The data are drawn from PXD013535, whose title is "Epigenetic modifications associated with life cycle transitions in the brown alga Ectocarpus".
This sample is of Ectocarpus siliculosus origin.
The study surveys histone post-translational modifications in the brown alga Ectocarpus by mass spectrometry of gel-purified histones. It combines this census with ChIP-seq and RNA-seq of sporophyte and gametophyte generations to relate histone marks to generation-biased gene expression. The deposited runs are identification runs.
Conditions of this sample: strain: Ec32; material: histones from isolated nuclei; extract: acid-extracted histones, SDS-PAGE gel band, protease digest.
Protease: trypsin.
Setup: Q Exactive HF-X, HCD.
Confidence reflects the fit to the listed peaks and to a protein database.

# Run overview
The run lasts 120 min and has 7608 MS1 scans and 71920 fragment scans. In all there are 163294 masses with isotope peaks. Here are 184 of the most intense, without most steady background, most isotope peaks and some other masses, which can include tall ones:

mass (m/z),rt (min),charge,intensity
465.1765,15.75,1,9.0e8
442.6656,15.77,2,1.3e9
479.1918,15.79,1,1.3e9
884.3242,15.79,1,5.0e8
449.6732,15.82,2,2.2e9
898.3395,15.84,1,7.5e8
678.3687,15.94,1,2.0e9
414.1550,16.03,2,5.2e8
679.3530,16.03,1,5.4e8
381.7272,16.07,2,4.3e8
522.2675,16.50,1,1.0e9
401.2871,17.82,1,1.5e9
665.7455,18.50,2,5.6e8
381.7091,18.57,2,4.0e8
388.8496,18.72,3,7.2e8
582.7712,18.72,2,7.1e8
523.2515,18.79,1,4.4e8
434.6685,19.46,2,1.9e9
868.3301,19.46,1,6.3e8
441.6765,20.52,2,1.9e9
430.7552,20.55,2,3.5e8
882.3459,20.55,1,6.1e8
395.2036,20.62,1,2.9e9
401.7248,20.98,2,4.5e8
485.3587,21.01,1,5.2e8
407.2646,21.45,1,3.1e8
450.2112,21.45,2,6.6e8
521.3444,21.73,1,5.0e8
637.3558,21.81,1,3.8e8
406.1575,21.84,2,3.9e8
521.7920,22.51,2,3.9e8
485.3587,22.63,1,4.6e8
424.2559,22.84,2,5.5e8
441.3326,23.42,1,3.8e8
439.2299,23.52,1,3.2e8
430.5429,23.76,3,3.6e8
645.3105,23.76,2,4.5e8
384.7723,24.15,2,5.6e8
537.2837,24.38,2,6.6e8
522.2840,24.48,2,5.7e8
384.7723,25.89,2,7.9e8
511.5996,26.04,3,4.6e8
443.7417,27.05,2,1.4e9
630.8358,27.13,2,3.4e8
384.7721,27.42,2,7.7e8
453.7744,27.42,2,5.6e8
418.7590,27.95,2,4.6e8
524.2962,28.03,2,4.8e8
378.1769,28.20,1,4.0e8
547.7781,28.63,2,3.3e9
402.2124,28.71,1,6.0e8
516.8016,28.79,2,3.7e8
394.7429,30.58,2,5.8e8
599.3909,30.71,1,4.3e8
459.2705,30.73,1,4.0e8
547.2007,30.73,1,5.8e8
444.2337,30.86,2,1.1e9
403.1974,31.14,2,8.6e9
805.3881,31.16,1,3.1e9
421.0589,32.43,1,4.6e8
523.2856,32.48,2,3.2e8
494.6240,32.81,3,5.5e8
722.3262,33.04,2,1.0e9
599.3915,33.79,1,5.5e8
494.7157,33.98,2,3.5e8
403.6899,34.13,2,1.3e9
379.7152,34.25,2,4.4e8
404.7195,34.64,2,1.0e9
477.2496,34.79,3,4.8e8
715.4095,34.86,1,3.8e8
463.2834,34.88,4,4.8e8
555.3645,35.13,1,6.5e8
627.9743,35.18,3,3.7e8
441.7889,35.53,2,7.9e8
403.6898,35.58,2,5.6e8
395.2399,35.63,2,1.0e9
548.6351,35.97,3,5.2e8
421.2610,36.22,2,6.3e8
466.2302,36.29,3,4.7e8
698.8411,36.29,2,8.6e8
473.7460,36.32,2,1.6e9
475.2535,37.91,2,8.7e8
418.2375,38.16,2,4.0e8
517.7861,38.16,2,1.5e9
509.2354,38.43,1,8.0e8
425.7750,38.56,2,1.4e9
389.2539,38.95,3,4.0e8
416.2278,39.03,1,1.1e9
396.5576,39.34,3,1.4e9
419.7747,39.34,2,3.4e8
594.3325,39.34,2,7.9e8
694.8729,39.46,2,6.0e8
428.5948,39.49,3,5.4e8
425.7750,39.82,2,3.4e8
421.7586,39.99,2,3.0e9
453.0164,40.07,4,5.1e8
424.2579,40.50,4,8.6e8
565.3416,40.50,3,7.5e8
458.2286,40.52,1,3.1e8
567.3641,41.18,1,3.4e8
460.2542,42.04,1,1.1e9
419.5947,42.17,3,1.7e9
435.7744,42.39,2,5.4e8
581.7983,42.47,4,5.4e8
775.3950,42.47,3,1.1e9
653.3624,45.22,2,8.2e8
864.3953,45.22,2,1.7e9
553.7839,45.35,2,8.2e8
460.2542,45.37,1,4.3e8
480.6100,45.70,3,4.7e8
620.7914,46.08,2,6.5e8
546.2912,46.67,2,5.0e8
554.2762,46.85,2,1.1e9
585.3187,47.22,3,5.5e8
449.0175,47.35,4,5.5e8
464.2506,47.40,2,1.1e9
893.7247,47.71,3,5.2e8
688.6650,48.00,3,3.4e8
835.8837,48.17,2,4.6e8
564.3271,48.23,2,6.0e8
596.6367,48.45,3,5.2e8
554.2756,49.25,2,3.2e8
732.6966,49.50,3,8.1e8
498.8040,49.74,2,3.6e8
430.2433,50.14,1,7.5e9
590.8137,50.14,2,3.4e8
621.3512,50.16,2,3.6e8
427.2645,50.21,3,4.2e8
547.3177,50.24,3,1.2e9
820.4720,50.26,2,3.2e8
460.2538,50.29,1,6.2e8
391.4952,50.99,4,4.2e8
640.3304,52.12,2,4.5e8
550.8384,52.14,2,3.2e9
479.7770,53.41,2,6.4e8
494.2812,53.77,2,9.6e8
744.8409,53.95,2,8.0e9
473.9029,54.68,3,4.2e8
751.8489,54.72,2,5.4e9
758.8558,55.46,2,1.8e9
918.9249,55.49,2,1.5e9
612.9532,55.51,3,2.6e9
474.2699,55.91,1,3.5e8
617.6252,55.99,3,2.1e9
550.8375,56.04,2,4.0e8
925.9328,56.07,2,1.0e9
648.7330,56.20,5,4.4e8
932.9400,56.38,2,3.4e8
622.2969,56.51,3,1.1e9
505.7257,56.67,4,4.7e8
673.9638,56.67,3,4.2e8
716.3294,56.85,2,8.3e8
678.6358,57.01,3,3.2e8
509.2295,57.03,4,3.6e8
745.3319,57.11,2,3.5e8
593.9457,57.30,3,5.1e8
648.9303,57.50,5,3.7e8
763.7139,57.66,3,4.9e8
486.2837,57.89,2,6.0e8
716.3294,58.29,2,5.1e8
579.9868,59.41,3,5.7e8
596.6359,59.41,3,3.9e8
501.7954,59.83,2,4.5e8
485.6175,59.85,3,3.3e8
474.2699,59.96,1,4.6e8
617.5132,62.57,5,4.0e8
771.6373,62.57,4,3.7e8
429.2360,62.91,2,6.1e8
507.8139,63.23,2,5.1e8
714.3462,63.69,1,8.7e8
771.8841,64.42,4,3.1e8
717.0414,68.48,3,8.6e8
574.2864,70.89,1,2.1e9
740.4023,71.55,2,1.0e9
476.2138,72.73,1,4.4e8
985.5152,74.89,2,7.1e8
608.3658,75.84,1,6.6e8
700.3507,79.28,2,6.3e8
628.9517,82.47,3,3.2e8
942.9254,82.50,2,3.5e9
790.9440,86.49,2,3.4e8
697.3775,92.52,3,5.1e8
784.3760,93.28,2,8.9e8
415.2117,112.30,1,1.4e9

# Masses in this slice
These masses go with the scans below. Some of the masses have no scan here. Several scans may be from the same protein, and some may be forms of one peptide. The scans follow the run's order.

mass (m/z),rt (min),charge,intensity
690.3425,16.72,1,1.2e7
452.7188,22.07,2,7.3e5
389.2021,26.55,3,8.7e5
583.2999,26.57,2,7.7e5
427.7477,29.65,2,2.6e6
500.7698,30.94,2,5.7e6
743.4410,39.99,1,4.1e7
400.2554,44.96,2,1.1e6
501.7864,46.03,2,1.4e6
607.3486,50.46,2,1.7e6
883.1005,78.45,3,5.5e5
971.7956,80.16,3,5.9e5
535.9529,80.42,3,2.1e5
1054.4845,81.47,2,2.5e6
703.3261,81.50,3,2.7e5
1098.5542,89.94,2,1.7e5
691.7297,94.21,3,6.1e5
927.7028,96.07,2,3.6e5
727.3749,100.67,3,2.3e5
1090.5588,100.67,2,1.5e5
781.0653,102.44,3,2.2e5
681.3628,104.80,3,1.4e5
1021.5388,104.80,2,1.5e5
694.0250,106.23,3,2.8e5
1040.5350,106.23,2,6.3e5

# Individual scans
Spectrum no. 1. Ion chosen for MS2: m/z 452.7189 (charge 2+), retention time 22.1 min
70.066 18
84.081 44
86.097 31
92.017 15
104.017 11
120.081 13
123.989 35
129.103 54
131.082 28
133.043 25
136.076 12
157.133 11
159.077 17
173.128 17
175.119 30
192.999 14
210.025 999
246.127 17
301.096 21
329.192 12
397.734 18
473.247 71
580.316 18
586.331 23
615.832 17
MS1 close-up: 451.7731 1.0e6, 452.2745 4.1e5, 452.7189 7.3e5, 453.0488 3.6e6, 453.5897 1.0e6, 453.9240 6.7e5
Interpreted peaks: y5 473.247 | imm. L/I 86.097 | y1 175.119 | a2 131.082 | imm. C(cam) 133.043 | y6 586.331 | b3-H2O 301.096 | imm. P 70.066 | b2 159.077 | y3 329.192
Likeliest peptide: ASC[+57.0215]IGSPGR
Estimated probability: 99%

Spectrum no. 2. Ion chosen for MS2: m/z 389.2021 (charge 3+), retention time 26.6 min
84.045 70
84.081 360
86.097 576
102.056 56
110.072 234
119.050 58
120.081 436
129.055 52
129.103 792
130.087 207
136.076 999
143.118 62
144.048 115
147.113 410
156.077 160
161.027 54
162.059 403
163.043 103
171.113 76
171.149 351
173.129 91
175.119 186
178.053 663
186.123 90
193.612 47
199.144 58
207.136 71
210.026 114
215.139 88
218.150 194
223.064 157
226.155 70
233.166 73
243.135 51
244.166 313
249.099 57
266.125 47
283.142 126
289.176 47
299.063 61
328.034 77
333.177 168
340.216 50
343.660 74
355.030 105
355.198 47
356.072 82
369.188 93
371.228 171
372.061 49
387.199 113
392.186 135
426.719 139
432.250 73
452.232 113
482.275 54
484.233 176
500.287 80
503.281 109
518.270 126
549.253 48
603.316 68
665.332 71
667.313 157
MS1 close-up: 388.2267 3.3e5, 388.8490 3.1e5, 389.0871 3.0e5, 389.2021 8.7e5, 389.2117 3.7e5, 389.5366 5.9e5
Interpreted peaks: y1-H2O 129.103 | imm. F 120.081 | y1 147.113 | imm. K-NH3 84.081 | a2 171.149 | y2 244.166 | y1-NH3 130.087 | y8++ 484.233 | y5 667.313 | y7++ 426.719 | y8-CH4SO++ 452.232 | imm. E-H2O 84.045 | y2-H2O 226.155 | y5-CH4SO 603.316 | b2 199.144 | imm. E 102.056 | y3-H2O 355.198
Likeliest peptide: VVDGKFM[+15.9949]EPK
Estimated probability: 99%

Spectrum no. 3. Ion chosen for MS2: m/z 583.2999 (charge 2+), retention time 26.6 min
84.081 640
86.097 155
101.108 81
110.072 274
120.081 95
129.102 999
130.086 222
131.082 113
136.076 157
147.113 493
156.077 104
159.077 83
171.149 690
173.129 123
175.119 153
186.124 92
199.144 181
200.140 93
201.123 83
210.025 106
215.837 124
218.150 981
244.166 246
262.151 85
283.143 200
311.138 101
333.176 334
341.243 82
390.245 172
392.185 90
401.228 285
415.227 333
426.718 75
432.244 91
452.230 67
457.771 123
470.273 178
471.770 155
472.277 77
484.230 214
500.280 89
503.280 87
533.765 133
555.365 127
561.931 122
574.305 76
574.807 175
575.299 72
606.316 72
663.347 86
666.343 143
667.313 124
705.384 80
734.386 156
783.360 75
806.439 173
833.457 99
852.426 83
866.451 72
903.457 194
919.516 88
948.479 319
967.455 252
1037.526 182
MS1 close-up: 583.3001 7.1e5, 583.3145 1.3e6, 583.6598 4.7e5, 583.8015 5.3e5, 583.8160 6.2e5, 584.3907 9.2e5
Same neutral mass as scan 2, at another charge and at about the same time. Shared peaks include scan 2's b2, y1, y2, y5, y7++ and y8++.
Interpreted peaks: y1-H2O 129.102 | a2 171.149 | imm. K-NH3 84.081 | y1 147.113 | y8 967.455 | y2 244.166 | y1-NH3 130.086 | y8++ 484.230 | y8-CH4SO 903.457 | b2 199.144 | y9++ 533.765 | y5 667.313 | imm. F 120.081 | y7 852.426 | imm. K 101.108 | y7++ 426.718 | y8-CH4SO++ 452.230
Likeliest peptide: VVDGKFM[+15.9949]EPK
Estimated probability: 99%

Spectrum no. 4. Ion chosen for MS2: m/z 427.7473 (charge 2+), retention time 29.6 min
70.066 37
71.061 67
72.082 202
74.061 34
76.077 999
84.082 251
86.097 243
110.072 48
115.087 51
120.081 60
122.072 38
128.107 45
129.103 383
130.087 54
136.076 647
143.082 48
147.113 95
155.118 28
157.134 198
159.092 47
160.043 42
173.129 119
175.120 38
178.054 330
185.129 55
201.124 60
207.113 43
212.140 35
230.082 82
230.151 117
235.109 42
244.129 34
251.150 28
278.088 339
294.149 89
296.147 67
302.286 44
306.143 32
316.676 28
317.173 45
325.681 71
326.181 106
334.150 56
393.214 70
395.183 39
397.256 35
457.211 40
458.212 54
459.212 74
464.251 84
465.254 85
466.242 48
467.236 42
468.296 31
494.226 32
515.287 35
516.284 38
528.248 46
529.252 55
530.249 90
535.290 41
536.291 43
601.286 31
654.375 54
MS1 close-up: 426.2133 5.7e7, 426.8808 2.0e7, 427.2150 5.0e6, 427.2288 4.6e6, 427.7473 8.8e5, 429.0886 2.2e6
Interpreted peaks: y1-H2O 129.103 | imm. K-NH3 84.082 | imm. L/I 86.097 | imm. V 72.082 | a2 173.129 | y1 147.113 | b2 201.124 | y1-NH3 130.087 | y5 654.375 | imm. H 110.072 | imm. W 159.092 | y3 397.256 | imm. T 74.061 | y4 468.296
Likeliest peptide: VTWAHIK
Estimated probability: 95%

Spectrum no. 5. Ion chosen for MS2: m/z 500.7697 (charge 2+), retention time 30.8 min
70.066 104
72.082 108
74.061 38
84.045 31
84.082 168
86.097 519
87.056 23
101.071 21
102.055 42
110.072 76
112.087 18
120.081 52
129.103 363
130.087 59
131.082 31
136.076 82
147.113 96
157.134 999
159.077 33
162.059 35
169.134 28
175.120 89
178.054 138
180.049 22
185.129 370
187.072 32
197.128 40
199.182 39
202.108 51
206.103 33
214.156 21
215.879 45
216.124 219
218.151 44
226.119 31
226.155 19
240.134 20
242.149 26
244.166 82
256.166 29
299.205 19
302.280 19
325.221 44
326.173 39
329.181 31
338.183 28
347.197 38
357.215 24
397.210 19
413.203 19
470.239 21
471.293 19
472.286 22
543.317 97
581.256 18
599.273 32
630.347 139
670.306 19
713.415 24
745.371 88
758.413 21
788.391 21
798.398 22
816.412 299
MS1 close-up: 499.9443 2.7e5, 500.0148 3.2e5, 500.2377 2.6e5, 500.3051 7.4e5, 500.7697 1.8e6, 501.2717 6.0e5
Interpreted peaks: a2 157.134 | imm. L/I 86.097 | b2 185.129 | y1-H2O 129.103 | y8 816.412 | imm. K-NH3 84.082 | y6 630.347 | imm. V 72.082 | imm. P 70.066 | y5 543.317 | y1 147.113 | y7 745.371 | y1-NH3 130.087 | y2 218.151 | imm. E 102.055 | PV internal 197.128 | PVE internal 326.173 | y3 347.197 | AD-CO internal 159.077 | AD internal 187.072 | y3-H2O 329.181 | imm. E-H2O 84.045 | b3 256.166 | PV-CO internal 169.134 | y8-H2O 798.398 | PVEA internal 397.210 | SPVE internal 413.203
Likeliest peptide: AIADSPVEAK
Estimated probability: 99%

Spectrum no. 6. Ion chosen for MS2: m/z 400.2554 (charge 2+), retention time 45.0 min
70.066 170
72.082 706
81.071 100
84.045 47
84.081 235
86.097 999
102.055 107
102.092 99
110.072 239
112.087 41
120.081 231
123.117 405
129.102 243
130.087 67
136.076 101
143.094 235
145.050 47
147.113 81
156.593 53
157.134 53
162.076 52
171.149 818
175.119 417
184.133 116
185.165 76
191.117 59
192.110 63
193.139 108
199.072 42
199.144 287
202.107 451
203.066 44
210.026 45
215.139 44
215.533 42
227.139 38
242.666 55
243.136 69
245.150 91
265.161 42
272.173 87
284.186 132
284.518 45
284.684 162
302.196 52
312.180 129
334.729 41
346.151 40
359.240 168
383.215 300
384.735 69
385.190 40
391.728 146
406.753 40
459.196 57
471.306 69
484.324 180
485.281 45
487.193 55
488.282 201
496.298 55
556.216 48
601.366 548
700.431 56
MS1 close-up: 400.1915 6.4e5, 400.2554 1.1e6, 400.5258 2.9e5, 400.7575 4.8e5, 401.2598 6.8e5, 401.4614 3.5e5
Interpreted peaks: imm. L/I 86.097 | a2 171.149 | imm. V 72.082 | y5 601.366 | y1 175.119 | b2 199.144 | y4 488.282 | y3 359.240 | imm. E 102.055 | LE internal 243.136 | y6 700.431 | imm. E-H2O 84.045 | LE-CO internal 215.139 | imm. R-NH3 112.087
Likeliest peptide: VVLEIAR
Estimated probability: 80%

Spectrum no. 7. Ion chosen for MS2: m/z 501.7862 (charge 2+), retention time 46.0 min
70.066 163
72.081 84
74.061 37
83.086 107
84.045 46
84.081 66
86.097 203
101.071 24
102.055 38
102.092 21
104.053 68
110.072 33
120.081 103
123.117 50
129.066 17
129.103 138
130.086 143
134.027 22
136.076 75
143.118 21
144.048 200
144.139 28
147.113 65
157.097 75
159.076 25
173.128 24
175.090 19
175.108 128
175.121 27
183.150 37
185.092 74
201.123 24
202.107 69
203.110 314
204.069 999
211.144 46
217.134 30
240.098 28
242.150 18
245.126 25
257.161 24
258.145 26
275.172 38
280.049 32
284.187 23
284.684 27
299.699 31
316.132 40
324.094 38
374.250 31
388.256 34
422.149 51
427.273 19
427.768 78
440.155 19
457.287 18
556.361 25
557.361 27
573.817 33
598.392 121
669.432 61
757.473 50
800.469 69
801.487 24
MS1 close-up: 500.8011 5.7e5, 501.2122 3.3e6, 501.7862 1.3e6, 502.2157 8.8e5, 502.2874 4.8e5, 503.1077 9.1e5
Interpreted peaks: imm. L/I 86.097 | imm. P 70.066 | y1-NH3 130.086 | y1-H2O 129.103 | a2 175.108 | y5 598.392 | b2-H2O 185.092 | y7 800.469 | imm. M 104.053 | imm. K-NH3 84.081 | y1 147.113 | y6 669.432 | imm. Q-NH3 84.045 | b3-H2O 316.132 | y2 275.172 | a1 74.061 | y3 388.256 | y5++ 299.699 | y2-NH3 258.145 | y2-H2O 257.161 | imm. Q 101.071
Likeliest peptide: TTMAPLLQK
Estimated probability: 99%

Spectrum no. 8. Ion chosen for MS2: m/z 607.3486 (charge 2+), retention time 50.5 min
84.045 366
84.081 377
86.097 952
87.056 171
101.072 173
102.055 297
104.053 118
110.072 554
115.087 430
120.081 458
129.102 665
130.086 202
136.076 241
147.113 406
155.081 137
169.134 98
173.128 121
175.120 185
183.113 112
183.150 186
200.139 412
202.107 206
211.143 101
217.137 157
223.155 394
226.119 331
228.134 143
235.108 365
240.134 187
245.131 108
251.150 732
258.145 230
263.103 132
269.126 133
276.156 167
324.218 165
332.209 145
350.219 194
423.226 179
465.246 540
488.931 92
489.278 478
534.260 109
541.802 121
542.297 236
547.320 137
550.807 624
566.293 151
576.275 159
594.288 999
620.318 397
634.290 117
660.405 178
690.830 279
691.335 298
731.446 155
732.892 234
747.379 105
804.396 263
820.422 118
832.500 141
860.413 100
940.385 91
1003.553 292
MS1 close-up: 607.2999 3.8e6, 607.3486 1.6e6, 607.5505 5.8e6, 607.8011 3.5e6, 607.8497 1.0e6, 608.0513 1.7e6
Interpreted peaks: imm. L/I 86.097 | y11++ 550.807 | b5-H2O 465.246 | y10 1003.553 | y11-NH3++ 542.297 | a2 183.150 | y1 175.120 | y6 660.405 | imm. N 87.056 | y7 731.446 | y5 547.320 | PGN internal 269.126 | y11-H2O++ 541.802 | b2 211.143
Likeliest peptide: LPGNTALTTGLR
Estimated probability: 99%

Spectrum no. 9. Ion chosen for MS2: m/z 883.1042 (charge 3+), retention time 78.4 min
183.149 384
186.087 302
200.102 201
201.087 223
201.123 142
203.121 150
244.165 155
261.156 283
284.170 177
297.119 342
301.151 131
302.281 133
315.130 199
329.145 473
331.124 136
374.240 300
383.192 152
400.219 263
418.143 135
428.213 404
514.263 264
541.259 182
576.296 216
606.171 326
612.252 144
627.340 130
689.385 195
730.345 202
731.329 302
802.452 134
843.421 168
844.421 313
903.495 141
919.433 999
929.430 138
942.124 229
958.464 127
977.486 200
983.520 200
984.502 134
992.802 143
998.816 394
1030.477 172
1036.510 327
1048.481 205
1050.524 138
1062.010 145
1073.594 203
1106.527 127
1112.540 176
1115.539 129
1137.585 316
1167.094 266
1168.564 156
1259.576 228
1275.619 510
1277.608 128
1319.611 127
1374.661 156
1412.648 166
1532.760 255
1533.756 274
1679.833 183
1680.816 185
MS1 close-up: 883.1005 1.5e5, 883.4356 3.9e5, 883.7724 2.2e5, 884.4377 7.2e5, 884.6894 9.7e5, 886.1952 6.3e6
Interpreted peaks: y10 1275.619 | b3-H2O 297.119 | y13 iso1 1533.756 | y21++ 1167.094 | y4 514.263 | y13 1532.760 | y8 983.520 | b3 315.130 | y14 1679.833 | PITGGD internal 541.259 | y2 284.170 | y9 1112.540 | y19++ 1062.010 | TGGD internal 331.124 | y5 627.340 | b11 1115.539
Likeliest peptide: EGQPITGGDIFGTVYENELITEHK
Estimated probability: 90%

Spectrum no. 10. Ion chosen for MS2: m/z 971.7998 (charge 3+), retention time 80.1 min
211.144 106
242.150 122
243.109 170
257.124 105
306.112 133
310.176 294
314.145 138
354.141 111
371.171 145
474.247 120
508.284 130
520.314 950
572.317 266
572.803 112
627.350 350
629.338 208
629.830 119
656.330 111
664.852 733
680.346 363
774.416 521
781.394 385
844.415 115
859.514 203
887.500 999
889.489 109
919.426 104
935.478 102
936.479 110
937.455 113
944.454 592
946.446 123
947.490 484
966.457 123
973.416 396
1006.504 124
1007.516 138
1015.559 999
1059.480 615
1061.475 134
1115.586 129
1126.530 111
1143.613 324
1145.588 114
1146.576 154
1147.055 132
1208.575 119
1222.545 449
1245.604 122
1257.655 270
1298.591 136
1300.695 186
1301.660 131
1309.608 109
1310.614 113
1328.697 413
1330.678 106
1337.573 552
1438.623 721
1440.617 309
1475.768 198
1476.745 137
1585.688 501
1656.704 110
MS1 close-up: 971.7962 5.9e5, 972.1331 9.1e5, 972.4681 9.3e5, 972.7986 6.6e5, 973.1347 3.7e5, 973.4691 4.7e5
Interpreted peaks: b7 887.500 | b8 1015.559 | y4 520.314 | b11++ 664.852 | y11 1438.623 | y8 1059.480 | y7 944.454 | y10 1337.573 | b6 774.416 | y12 1585.688 | y9 1222.545 | b11 1328.697 | y6 781.394 | y5 680.346 | b5 627.350 | b9 1143.613 | y2 310.176 | b10 1257.655 | b9++ 572.317 | b10++ 629.338 | b12 1475.768 | a11 1300.695 | QN internal 243.109 | QQN internal 371.171 | QNA internal 314.145 | y17-H2O++ 1061.475 | b8++ 508.284 | LQ internal 242.150 | PL internal 211.144 | QQ internal 257.124
Likeliest peptide: LIREDFLQQNAFTDYDYTC[+57.0215]PLYK
Estimated probability: 99%

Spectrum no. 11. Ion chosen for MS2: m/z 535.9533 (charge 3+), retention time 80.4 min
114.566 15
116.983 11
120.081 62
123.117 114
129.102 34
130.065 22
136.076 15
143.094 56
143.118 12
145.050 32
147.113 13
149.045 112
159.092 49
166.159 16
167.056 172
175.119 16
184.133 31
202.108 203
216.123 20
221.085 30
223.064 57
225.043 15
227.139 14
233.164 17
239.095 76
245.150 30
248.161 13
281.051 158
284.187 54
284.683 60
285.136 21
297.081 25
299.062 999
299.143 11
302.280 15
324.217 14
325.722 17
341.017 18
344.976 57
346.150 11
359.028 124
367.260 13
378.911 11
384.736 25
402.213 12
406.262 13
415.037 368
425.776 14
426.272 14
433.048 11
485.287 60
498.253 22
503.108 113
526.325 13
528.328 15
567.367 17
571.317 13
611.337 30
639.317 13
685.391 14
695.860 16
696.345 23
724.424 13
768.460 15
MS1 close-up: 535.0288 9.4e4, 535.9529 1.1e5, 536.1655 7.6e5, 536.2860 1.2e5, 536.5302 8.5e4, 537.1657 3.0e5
Interpreted peaks: imm. F 120.081 | imm. W 159.092 | y1-H2O 129.102 | y5 611.337 | b6 696.345 | y4 498.253 | b2 285.136 | imm. Y 136.076 | y1 147.113 | y2 248.161 | y6 724.424
Likeliest peptide: HFPSLNWLISYTK
Estimated probability: 90%

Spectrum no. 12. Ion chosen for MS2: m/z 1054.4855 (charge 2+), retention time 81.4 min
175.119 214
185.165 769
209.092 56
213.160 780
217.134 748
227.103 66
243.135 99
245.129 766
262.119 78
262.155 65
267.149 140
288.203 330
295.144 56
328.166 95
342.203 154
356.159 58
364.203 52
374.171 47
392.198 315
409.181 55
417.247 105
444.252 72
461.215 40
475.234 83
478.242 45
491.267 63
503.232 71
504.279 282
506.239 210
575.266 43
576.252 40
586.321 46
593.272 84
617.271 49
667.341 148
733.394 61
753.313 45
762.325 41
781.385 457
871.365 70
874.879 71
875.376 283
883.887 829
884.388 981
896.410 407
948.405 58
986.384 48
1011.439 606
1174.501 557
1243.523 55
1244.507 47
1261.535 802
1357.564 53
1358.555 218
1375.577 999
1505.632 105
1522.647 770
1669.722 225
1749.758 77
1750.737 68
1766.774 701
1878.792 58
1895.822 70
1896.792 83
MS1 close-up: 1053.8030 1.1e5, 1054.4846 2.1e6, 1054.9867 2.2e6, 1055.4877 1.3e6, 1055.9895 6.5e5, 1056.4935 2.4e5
Interpreted peaks: y11 1375.577 | y14++ iso1 884.388 | y14++ 883.887 | y10 1261.535 | b2 213.160 | y12 1522.647 | a2 185.165 | PF internal 245.129 | PF-CO internal 217.134 | y14 1766.774 | y8 1011.439 | y9 1174.501 | y6 781.385 | y7 896.410 | y2 288.203 | PFF internal 392.198 | y14-NH3++ 875.376 | y4 504.279 | y13 1669.722 | y11-NH3 1358.555 | y1 175.119 | PFFN internal 506.239 | b3 342.203 | y5 667.341 | FF-CO internal 267.149 | y3 417.247 | y12-NH3 1505.632 | LE internal 243.135 | PFFNS internal 593.272 | FN internal 262.119 | y14-H2O++ 874.879 | y15 1895.822 | EP internal 227.103 | b6 733.394 | y15++ 948.405 | EPF-H2O internal 356.159 | y15-NH3 1878.792 | EP-H2O internal 209.092 | FF internal 295.144 | y10-H2O 1243.523 | y11-H2O 1357.564 | EPF internal 374.171 | y10-NH3 1244.507 | b5 586.321 | y12-NH3++ 753.313
Likeliest peptide: VLEPFFNSYDDNYSELR
Estimated probability: 99%

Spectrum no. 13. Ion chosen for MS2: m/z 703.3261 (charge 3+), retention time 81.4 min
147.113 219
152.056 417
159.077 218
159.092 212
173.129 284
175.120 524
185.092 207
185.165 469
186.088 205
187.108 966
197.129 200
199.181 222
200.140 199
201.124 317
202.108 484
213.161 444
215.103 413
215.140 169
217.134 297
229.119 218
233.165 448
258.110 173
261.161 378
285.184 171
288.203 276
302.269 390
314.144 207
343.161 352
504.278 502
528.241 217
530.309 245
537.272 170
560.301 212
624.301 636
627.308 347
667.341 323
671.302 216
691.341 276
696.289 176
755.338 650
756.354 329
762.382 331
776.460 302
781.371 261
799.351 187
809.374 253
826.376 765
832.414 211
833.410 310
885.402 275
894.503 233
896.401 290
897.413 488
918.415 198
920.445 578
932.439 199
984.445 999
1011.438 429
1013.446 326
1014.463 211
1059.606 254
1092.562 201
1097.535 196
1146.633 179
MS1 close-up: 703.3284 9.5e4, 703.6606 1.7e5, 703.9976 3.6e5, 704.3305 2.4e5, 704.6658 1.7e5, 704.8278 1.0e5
The same neutral mass as scan 12, at another charge and at about the same time. Recurring here: that scan's b2, y1, y2, y4, y5, y7 and y8.
Interpreted peaks: y1 175.120 | y4 504.278 | a2 185.165 | b2 213.161 | y8 1011.438 | y5 667.341 | y7 896.401 | y2 288.203 | b9 1097.535
Likeliest peptide: VLEPFFNSYDDNYSELR
Estimated probability: 99%

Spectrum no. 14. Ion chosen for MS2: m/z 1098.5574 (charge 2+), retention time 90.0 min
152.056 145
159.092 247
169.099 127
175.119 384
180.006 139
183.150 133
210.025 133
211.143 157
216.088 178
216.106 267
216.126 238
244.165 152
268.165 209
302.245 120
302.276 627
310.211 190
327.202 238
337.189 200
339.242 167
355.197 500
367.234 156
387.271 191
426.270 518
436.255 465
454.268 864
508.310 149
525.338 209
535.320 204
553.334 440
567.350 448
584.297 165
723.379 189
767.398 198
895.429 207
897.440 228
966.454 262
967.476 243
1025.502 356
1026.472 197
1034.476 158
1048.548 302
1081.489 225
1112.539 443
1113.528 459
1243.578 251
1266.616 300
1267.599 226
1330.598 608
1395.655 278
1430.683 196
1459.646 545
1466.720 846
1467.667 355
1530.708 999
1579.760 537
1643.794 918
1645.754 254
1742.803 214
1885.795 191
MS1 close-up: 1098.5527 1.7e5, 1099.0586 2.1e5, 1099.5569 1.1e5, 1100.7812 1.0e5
Interpreted peaks: y14 1530.708 | y15 1643.794 | b5 454.268 | y12 1330.598 | y13 1459.646 | a5 426.270 | SGPL internal 355.197 | b5-H2O 436.255 | y10 1112.539 | b6 553.334 | y1 175.119 | y9 1025.502 | y12-CH4SO 1266.616 | y13-CH4SO 1395.655 | y11 1243.578 | y7 897.440 | a6 525.338 | GPL internal 268.165 | b6-H2O 535.320 | y3 387.271 | PLV internal 310.211 | GPLV internal 367.234 | b2-H2O 169.099
Likeliest peptide: VSGPLVIAESMSGAAM[+15.9949]YELVR
Estimated probability: 99%

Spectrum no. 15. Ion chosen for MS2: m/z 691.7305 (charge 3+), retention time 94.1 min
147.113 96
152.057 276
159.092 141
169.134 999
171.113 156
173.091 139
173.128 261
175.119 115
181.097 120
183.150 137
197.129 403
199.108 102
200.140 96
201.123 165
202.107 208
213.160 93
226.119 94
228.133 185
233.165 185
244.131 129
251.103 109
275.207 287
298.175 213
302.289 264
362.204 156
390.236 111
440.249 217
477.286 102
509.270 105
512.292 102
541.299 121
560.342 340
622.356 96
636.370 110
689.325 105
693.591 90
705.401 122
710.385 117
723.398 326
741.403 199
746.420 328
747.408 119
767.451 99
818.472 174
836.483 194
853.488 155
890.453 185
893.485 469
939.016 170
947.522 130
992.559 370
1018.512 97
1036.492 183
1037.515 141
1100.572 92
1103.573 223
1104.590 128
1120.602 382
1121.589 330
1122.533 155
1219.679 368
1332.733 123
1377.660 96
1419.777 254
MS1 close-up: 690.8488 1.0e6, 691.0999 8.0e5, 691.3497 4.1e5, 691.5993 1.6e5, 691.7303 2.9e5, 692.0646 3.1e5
Interpreted peaks: a2 169.134 | y7 893.485 | b2 197.129 | y9 1120.602 | y8 992.559 | y10 1219.679 | y5 560.342 | y6 746.420 | b8-H2O 723.398 | y2 275.207 | VT-CO internal 173.128 | y12 1419.777 | y9-NH3 1103.573 | b5 440.249 | b3 298.175 | b8 741.403 | b9-H2O 836.483 | VQ internal 228.133 | y17++ 939.016 | VT internal 201.123 | GL internal 171.113 | imm. W 159.092 | TA internal 173.091 | b6 541.299 | y3 390.236 | b7-H2O 636.370 | VQ-CO internal 200.140 | y1 147.113 | IV internal 213.160
Likeliest peptide: PVTAATLSIVQVFWGLDKK
Estimated probability: 99%

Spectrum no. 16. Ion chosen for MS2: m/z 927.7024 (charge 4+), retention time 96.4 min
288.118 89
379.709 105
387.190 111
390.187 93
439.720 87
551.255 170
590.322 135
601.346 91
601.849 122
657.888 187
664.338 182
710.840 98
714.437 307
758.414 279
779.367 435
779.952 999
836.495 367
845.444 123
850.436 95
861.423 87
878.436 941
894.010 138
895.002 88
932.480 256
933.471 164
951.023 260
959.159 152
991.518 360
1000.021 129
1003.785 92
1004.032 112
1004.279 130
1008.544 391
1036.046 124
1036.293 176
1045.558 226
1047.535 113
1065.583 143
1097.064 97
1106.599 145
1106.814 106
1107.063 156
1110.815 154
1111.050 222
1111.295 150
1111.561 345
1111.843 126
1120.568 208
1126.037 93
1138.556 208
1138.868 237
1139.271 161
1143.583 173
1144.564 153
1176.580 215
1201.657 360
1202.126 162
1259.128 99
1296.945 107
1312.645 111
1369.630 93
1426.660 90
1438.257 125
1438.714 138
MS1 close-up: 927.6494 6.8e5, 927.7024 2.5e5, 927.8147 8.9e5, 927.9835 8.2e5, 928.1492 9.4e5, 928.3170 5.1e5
Interpreted peaks: -
Likeliest peptide: none found

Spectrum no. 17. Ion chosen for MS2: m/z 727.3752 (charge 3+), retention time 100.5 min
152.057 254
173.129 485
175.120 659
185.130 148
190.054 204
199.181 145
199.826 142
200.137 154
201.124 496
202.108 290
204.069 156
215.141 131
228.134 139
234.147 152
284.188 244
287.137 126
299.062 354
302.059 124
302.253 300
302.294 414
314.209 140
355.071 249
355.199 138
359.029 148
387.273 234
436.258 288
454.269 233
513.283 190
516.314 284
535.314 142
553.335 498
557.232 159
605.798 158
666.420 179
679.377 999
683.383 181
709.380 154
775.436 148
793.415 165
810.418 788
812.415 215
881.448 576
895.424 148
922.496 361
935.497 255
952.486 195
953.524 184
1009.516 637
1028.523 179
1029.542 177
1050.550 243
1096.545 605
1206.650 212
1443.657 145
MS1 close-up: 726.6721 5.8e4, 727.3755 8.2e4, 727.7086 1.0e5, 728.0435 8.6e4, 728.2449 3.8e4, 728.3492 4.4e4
Compared with scan 14, the neutral mass is about 16.00 Da lighter. Shared peaks include scan 14's b5, b6, y1 and y3. Shifted by that mass: scan 14's y7 to 881.448, y9 to 1009.516, y10 to 1096.545, y13 to 1443.657.
Interpreted peaks: y5 679.377 | y6 810.418 | y1 175.120 | y9 1009.516 | y10 1096.545 | y7 881.448 | b6 553.335 | b5-H2O 436.258 | y4 516.314 | y3 387.273 | b5 454.269 | y8 952.486 | b10 953.524 | b7 666.420 | IA internal 185.130 | y13 1443.657 | b6-H2O 535.314 | SGPL internal 355.199 | SGAA internal 287.137
Likeliest peptide: VSGPLVIAESMSGAAMYELVR
Estimated probability: 99%

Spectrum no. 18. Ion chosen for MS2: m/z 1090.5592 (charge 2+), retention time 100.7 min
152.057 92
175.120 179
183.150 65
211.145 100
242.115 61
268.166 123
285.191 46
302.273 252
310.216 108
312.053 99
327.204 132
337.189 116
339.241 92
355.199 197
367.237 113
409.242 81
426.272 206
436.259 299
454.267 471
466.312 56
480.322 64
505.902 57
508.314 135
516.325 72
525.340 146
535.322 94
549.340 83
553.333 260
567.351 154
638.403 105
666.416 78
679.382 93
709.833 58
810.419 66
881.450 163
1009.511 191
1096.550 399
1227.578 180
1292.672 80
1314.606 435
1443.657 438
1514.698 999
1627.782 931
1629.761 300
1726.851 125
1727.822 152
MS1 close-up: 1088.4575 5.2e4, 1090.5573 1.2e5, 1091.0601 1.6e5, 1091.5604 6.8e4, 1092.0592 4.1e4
The same neutral mass as scan 17, at another charge and at about the same time. Recurring here: scan 17's b7, y1, y5, y6, y7, y9, y10 and y13.
Interpreted peaks: y14 1514.698 | y15 1627.782 | b5 454.267 | y13 1443.657 | y12 1314.606 | y10 1096.550 | b5-H2O 436.259 | b6 553.333 | a5 426.272 | SGPL internal 355.199 | y9 1009.511 | y11 1227.578 | y1 175.120 | y7 881.450 | a6 525.340 | y16 1726.851 | GPL internal 268.166 | GPLV internal 367.237 | PL internal 211.145 | b6-H2O 535.322 | y5 679.382 | b7 666.416 | y6 810.419 | PL-CO internal 183.150 | SGP internal 242.115
Likeliest peptide: VSGPLVIAESMSGAAMYELVR
Estimated probability: 99%

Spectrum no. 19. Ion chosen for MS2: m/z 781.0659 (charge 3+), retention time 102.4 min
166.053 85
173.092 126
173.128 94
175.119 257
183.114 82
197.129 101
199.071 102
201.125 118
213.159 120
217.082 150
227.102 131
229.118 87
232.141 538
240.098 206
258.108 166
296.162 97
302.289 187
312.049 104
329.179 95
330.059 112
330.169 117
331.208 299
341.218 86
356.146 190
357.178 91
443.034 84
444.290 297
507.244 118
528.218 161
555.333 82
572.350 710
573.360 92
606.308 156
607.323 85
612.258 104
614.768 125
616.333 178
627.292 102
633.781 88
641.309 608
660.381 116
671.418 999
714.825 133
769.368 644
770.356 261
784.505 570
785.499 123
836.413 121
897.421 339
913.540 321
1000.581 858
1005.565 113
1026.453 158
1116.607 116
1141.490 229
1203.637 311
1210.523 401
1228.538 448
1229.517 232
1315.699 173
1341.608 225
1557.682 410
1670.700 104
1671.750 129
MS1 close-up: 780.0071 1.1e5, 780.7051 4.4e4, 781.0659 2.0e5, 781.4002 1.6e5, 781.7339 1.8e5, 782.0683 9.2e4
Interpreted peaks: y6 671.418 | y9 1000.581 | y5 572.350 | b6 769.368 | b5 641.309 | y7 784.505 | y2 232.141 | b10 1228.538 | b13 1557.682 | b10-H2O 1210.523 | b7 897.421 | y8 913.540 | y3 331.208 | y4 444.290 | b13-H2O++ 770.356 | y1 175.119 | b9 1141.490 | b11 1341.608 | QE-H2O internal 240.098 | y12 1315.699 | QE internal 258.108 | b4 528.218 | b8 1026.453 | SE internal 217.082 | b12++ 714.825 | b10++ 614.768 | IV internal 213.159 | SL internal 201.125 | b3-H2O++ 199.071 | SL-CO internal 173.128 | DI internal 229.118 | IVQ internal 341.218 | SL-H2O internal 183.114 | y5-NH3 555.333
Likeliest peptide: C[+39.9949]RDILQQEDSLSEIVQLVGR
Estimated probability: 70%

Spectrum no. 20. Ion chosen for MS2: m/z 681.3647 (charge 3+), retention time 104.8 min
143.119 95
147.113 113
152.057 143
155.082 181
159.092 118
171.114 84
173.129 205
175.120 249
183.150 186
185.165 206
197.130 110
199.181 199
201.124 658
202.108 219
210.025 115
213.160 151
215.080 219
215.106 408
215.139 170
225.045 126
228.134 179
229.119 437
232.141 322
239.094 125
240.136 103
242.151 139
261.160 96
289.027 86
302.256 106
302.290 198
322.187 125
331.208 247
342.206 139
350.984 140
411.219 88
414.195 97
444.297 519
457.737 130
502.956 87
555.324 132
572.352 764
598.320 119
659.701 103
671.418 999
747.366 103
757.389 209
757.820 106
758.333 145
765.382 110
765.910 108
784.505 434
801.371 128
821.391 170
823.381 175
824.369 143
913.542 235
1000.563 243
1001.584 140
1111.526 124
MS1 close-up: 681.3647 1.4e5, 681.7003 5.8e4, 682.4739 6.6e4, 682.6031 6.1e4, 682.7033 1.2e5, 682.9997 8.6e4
Interpreted peaks: y6 671.418 | y5 572.352 | a2 201.124 | y4 444.297 | b2 229.119 | y7 784.505 | y2 232.141 | y1 175.120 | y3 331.208 | y9 1000.563 | y8 913.542 | IV-CO internal 185.165 | VQ internal 228.134 | IV internal 213.160 | b7-H2O 824.369 | LQ internal 242.151 | b3 342.206 | y5-NH3 555.324 | b10-H2O 1111.526 | b5 598.320
Likeliest peptide: DILQQEDSLSEIVQLVGR
Estimated probability: 99%

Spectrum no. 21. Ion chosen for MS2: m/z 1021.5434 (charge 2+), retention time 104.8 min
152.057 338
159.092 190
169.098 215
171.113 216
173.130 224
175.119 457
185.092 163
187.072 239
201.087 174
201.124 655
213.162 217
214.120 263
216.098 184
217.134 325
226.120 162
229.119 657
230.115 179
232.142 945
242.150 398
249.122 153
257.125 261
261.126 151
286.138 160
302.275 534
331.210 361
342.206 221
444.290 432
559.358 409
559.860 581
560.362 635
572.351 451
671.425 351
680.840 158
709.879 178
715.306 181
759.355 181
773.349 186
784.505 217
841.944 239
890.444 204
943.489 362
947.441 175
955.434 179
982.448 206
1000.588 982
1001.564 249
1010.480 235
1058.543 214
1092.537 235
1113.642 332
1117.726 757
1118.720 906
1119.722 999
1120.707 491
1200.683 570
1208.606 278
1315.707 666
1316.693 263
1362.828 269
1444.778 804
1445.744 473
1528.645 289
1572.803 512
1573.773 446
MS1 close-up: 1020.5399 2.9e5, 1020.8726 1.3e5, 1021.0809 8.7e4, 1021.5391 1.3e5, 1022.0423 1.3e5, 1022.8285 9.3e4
Same neutral mass as scan 20, in a different charge state and at about the same time. Recurring here: that scan's b3, y1, y2, y3, y4, y5, y6 and y7.
Interpreted peaks: y9 1000.588 | y2 232.142 | y13 1444.778 | y12 1315.707 | b2 229.119 | a2 201.124 | y11 1200.683 | y14 1572.803 | y1 175.119 | y5 572.351 | y4 444.290 | y3 331.210 | y6 671.425 | y10 1113.642 | y15-H2O++ 841.944 | b3 342.206 | y7 784.505
Likeliest peptide: DILQQEDSLSEIVQLVGR
Estimated probability: 99%

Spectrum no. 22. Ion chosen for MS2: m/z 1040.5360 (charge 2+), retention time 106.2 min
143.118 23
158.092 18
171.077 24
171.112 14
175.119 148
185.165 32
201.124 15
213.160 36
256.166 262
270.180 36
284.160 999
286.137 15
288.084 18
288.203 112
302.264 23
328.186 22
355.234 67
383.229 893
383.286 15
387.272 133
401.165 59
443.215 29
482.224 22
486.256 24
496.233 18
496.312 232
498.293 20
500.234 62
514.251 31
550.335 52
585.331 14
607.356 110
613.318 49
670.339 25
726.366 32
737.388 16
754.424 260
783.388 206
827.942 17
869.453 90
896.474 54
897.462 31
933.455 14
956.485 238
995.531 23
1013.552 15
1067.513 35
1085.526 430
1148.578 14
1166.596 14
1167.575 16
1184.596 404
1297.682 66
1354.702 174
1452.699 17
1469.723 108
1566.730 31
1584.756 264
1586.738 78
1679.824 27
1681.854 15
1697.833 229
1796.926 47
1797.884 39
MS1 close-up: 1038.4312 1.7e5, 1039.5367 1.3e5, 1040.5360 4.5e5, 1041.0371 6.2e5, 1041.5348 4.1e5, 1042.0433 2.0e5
Interpreted peaks: b3 284.160 | b4 383.229 | y9 1085.526 | y10 1184.596 | y14 1584.756 | a3 256.166 | y6 754.424 | y8 956.485 | b5 496.312 | y15 1697.833 | b8 783.388 | y12 1354.702 | y1 175.119 | y3 387.272 | y2 288.203 | y5 607.356 | y13 1469.723 | y7 869.453 | a4 355.234 | y11 1297.682 | IDDG internal 401.165 | b9 896.474 | y4 550.335 | GLV internal 270.180 | LV internal 213.160 | y9-H2O 1067.513 | LV-CO internal 185.165 | b7 726.366 | y14-H2O 1566.730 | VIDD internal 443.215 | y15-H2O 1679.824 | b2 171.077 | GL-CO internal 143.118 | VID internal 328.186 | DDG internal 288.084 | y1-NH3 158.092 | y13-NH3 1452.699 | y10-NH3 1167.575 | GL internal 171.112
Likeliest peptide: [+42.0106]-AGLVIDDGLVESDFGYVLR
Estimated probability: 99%

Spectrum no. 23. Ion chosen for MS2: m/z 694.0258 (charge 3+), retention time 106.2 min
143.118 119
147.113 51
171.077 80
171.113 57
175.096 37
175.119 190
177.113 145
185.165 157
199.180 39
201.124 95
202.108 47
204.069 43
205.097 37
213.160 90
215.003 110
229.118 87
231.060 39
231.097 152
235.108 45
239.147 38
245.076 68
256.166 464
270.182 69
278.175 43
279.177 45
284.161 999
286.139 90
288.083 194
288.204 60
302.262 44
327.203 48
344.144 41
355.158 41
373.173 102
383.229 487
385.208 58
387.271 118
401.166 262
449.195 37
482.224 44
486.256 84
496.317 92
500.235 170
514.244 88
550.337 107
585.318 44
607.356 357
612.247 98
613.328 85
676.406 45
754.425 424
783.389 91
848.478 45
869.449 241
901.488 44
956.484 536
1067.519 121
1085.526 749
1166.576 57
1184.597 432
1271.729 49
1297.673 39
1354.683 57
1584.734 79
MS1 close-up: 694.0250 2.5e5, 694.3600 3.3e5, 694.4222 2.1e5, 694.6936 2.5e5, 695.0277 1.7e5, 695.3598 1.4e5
The same neutral mass as scan 22, at another charge and at about the same time. Shared peaks include scan 22's y4, y5, y6, y7, y8, y9, y10 and y11.
Interpreted peaks: b3 284.161 | y9 1085.526 | y8 956.484 | b4 383.229 | a3 256.166 | y10 1184.597 | y6 754.425 | y5 607.356 | IDDG internal 401.166 | y7 869.449 | DDG internal 288.083 | y1 175.119 | LV-CO internal 185.165 | y9-H2O 1067.519 | GL-CO internal 143.118 | y3 387.271 | y4 550.337 | ID-CO internal 201.124 | b5 496.317 | b8 783.389 | DGL internal 286.139 | LV internal 213.160 | ID internal 229.118 | b2 171.077 | GLV internal 270.182 | y2 288.204 | DGLV internal 385.208 | GL internal 171.113 | y10-H2O 1166.576 | IDD internal 344.144 | y11 1297.673 | DD internal 231.060 | FG internal 205.097
Likeliest peptide: [+42.0106]-AGLVIDDGLVESDFGYVLR
Estimated probability: 99%

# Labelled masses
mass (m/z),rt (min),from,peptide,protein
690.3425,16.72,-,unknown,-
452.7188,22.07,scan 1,ASC[+57.0215]IGSPGR,H(+)-transporting two-sector ATPase (D8LGA9)
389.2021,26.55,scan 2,VVDGKFM[+15.9949]EPK,H(+)-transporting two-sector ATPase (D8LGA9)
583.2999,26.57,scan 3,VVDGKFM[+15.9949]EPK,H(+)-transporting two-sector ATPase (D8LGA9)
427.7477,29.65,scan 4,VTWAHIK,H(+)-transporting two-sector ATPase (D8LGA9)
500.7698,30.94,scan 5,AIADSPVEAK,H(+)-transporting two-sector ATPase (D8LGA9)
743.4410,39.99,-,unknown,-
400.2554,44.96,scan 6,VVLEIAR (uncertain),"H(+)-transporting two-sector ATPase (D8LGA9), if the peptide is right"
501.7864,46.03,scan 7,TTMAPLLQK,H(+)-transporting two-sector ATPase (D8LGA9)
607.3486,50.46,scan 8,LPGNTALTTGLR,H(+)-transporting two-sector ATPase (D8LGA9)
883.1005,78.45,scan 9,EGQPITGGDIFGTVYENELITEHK,H(+)-transporting two-sector ATPase (D8LGA9)
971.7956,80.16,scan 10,LIREDFLQQNAFTDYDYTC[+57.0215]PLYK,H(+)-transporting two-sector ATPase (D8LGA9)
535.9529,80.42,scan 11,HFPSLNWLISYTK,H(+)-transporting two-sector ATPase (D8LGA9)
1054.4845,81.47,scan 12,VLEPFFNSYDDNYSELR,H(+)-transporting two-sector ATPase (D8LGA9)
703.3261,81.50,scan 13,VLEPFFNSYDDNYSELR,H(+)-transporting two-sector ATPase (D8LGA9)
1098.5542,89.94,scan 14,VSGPLVIAESMSGAAM[+15.9949]YELVR,H(+)-transporting two-sector ATPase (D8LGA9)
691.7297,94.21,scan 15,PVTAATLSIVQVFWGLDKK,H(+)-transporting two-sector ATPase (D8LGA9)
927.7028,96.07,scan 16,unknown,-
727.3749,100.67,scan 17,VSGPLVIAESMSGAAMYELVR,H(+)-transporting two-sector ATPase (D8LGA9)
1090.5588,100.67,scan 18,VSGPLVIAESMSGAAMYELVR,H(+)-transporting two-sector ATPase (D8LGA9)
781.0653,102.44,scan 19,C[+39.9949]RDILQQEDSLSEIVQLVGR (uncertain),"H(+)-transporting two-sector ATPase (D8LGA9), if the peptide is right"
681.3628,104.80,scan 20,DILQQEDSLSEIVQLVGR,H(+)-transporting two-sector ATPase (D8LGA9)
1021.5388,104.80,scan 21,DILQQEDSLSEIVQLVGR,H(+)-transporting two-sector ATPase (D8LGA9)
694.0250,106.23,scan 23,[+42.0106]-AGLVIDDGLVESDFGYVLR,H(+)-transporting two-sector ATPase (D8LGA9)
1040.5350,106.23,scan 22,[+42.0106]-AGLVIDDGLVESDFGYVLR,H(+)-transporting two-sector ATPase (D8LGA9)

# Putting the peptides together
- Scans 1, 2, 3, 4, 5, 7, 8, 9, 10, 11, 12, 13, 14, 15, 17, 18, 20, 21, 22 and 23: 14 peptides of H(+)-transporting two-sector ATPase (Esi_0165_0035, D8LGA9). These scans cover residues 2-41, 139-162, 225-236, 396-404, 424-442, 448-460, 464-480, 485-502, 518-540 and 558-593 of its 620 residues. Scans 6 and 19 may belong here too.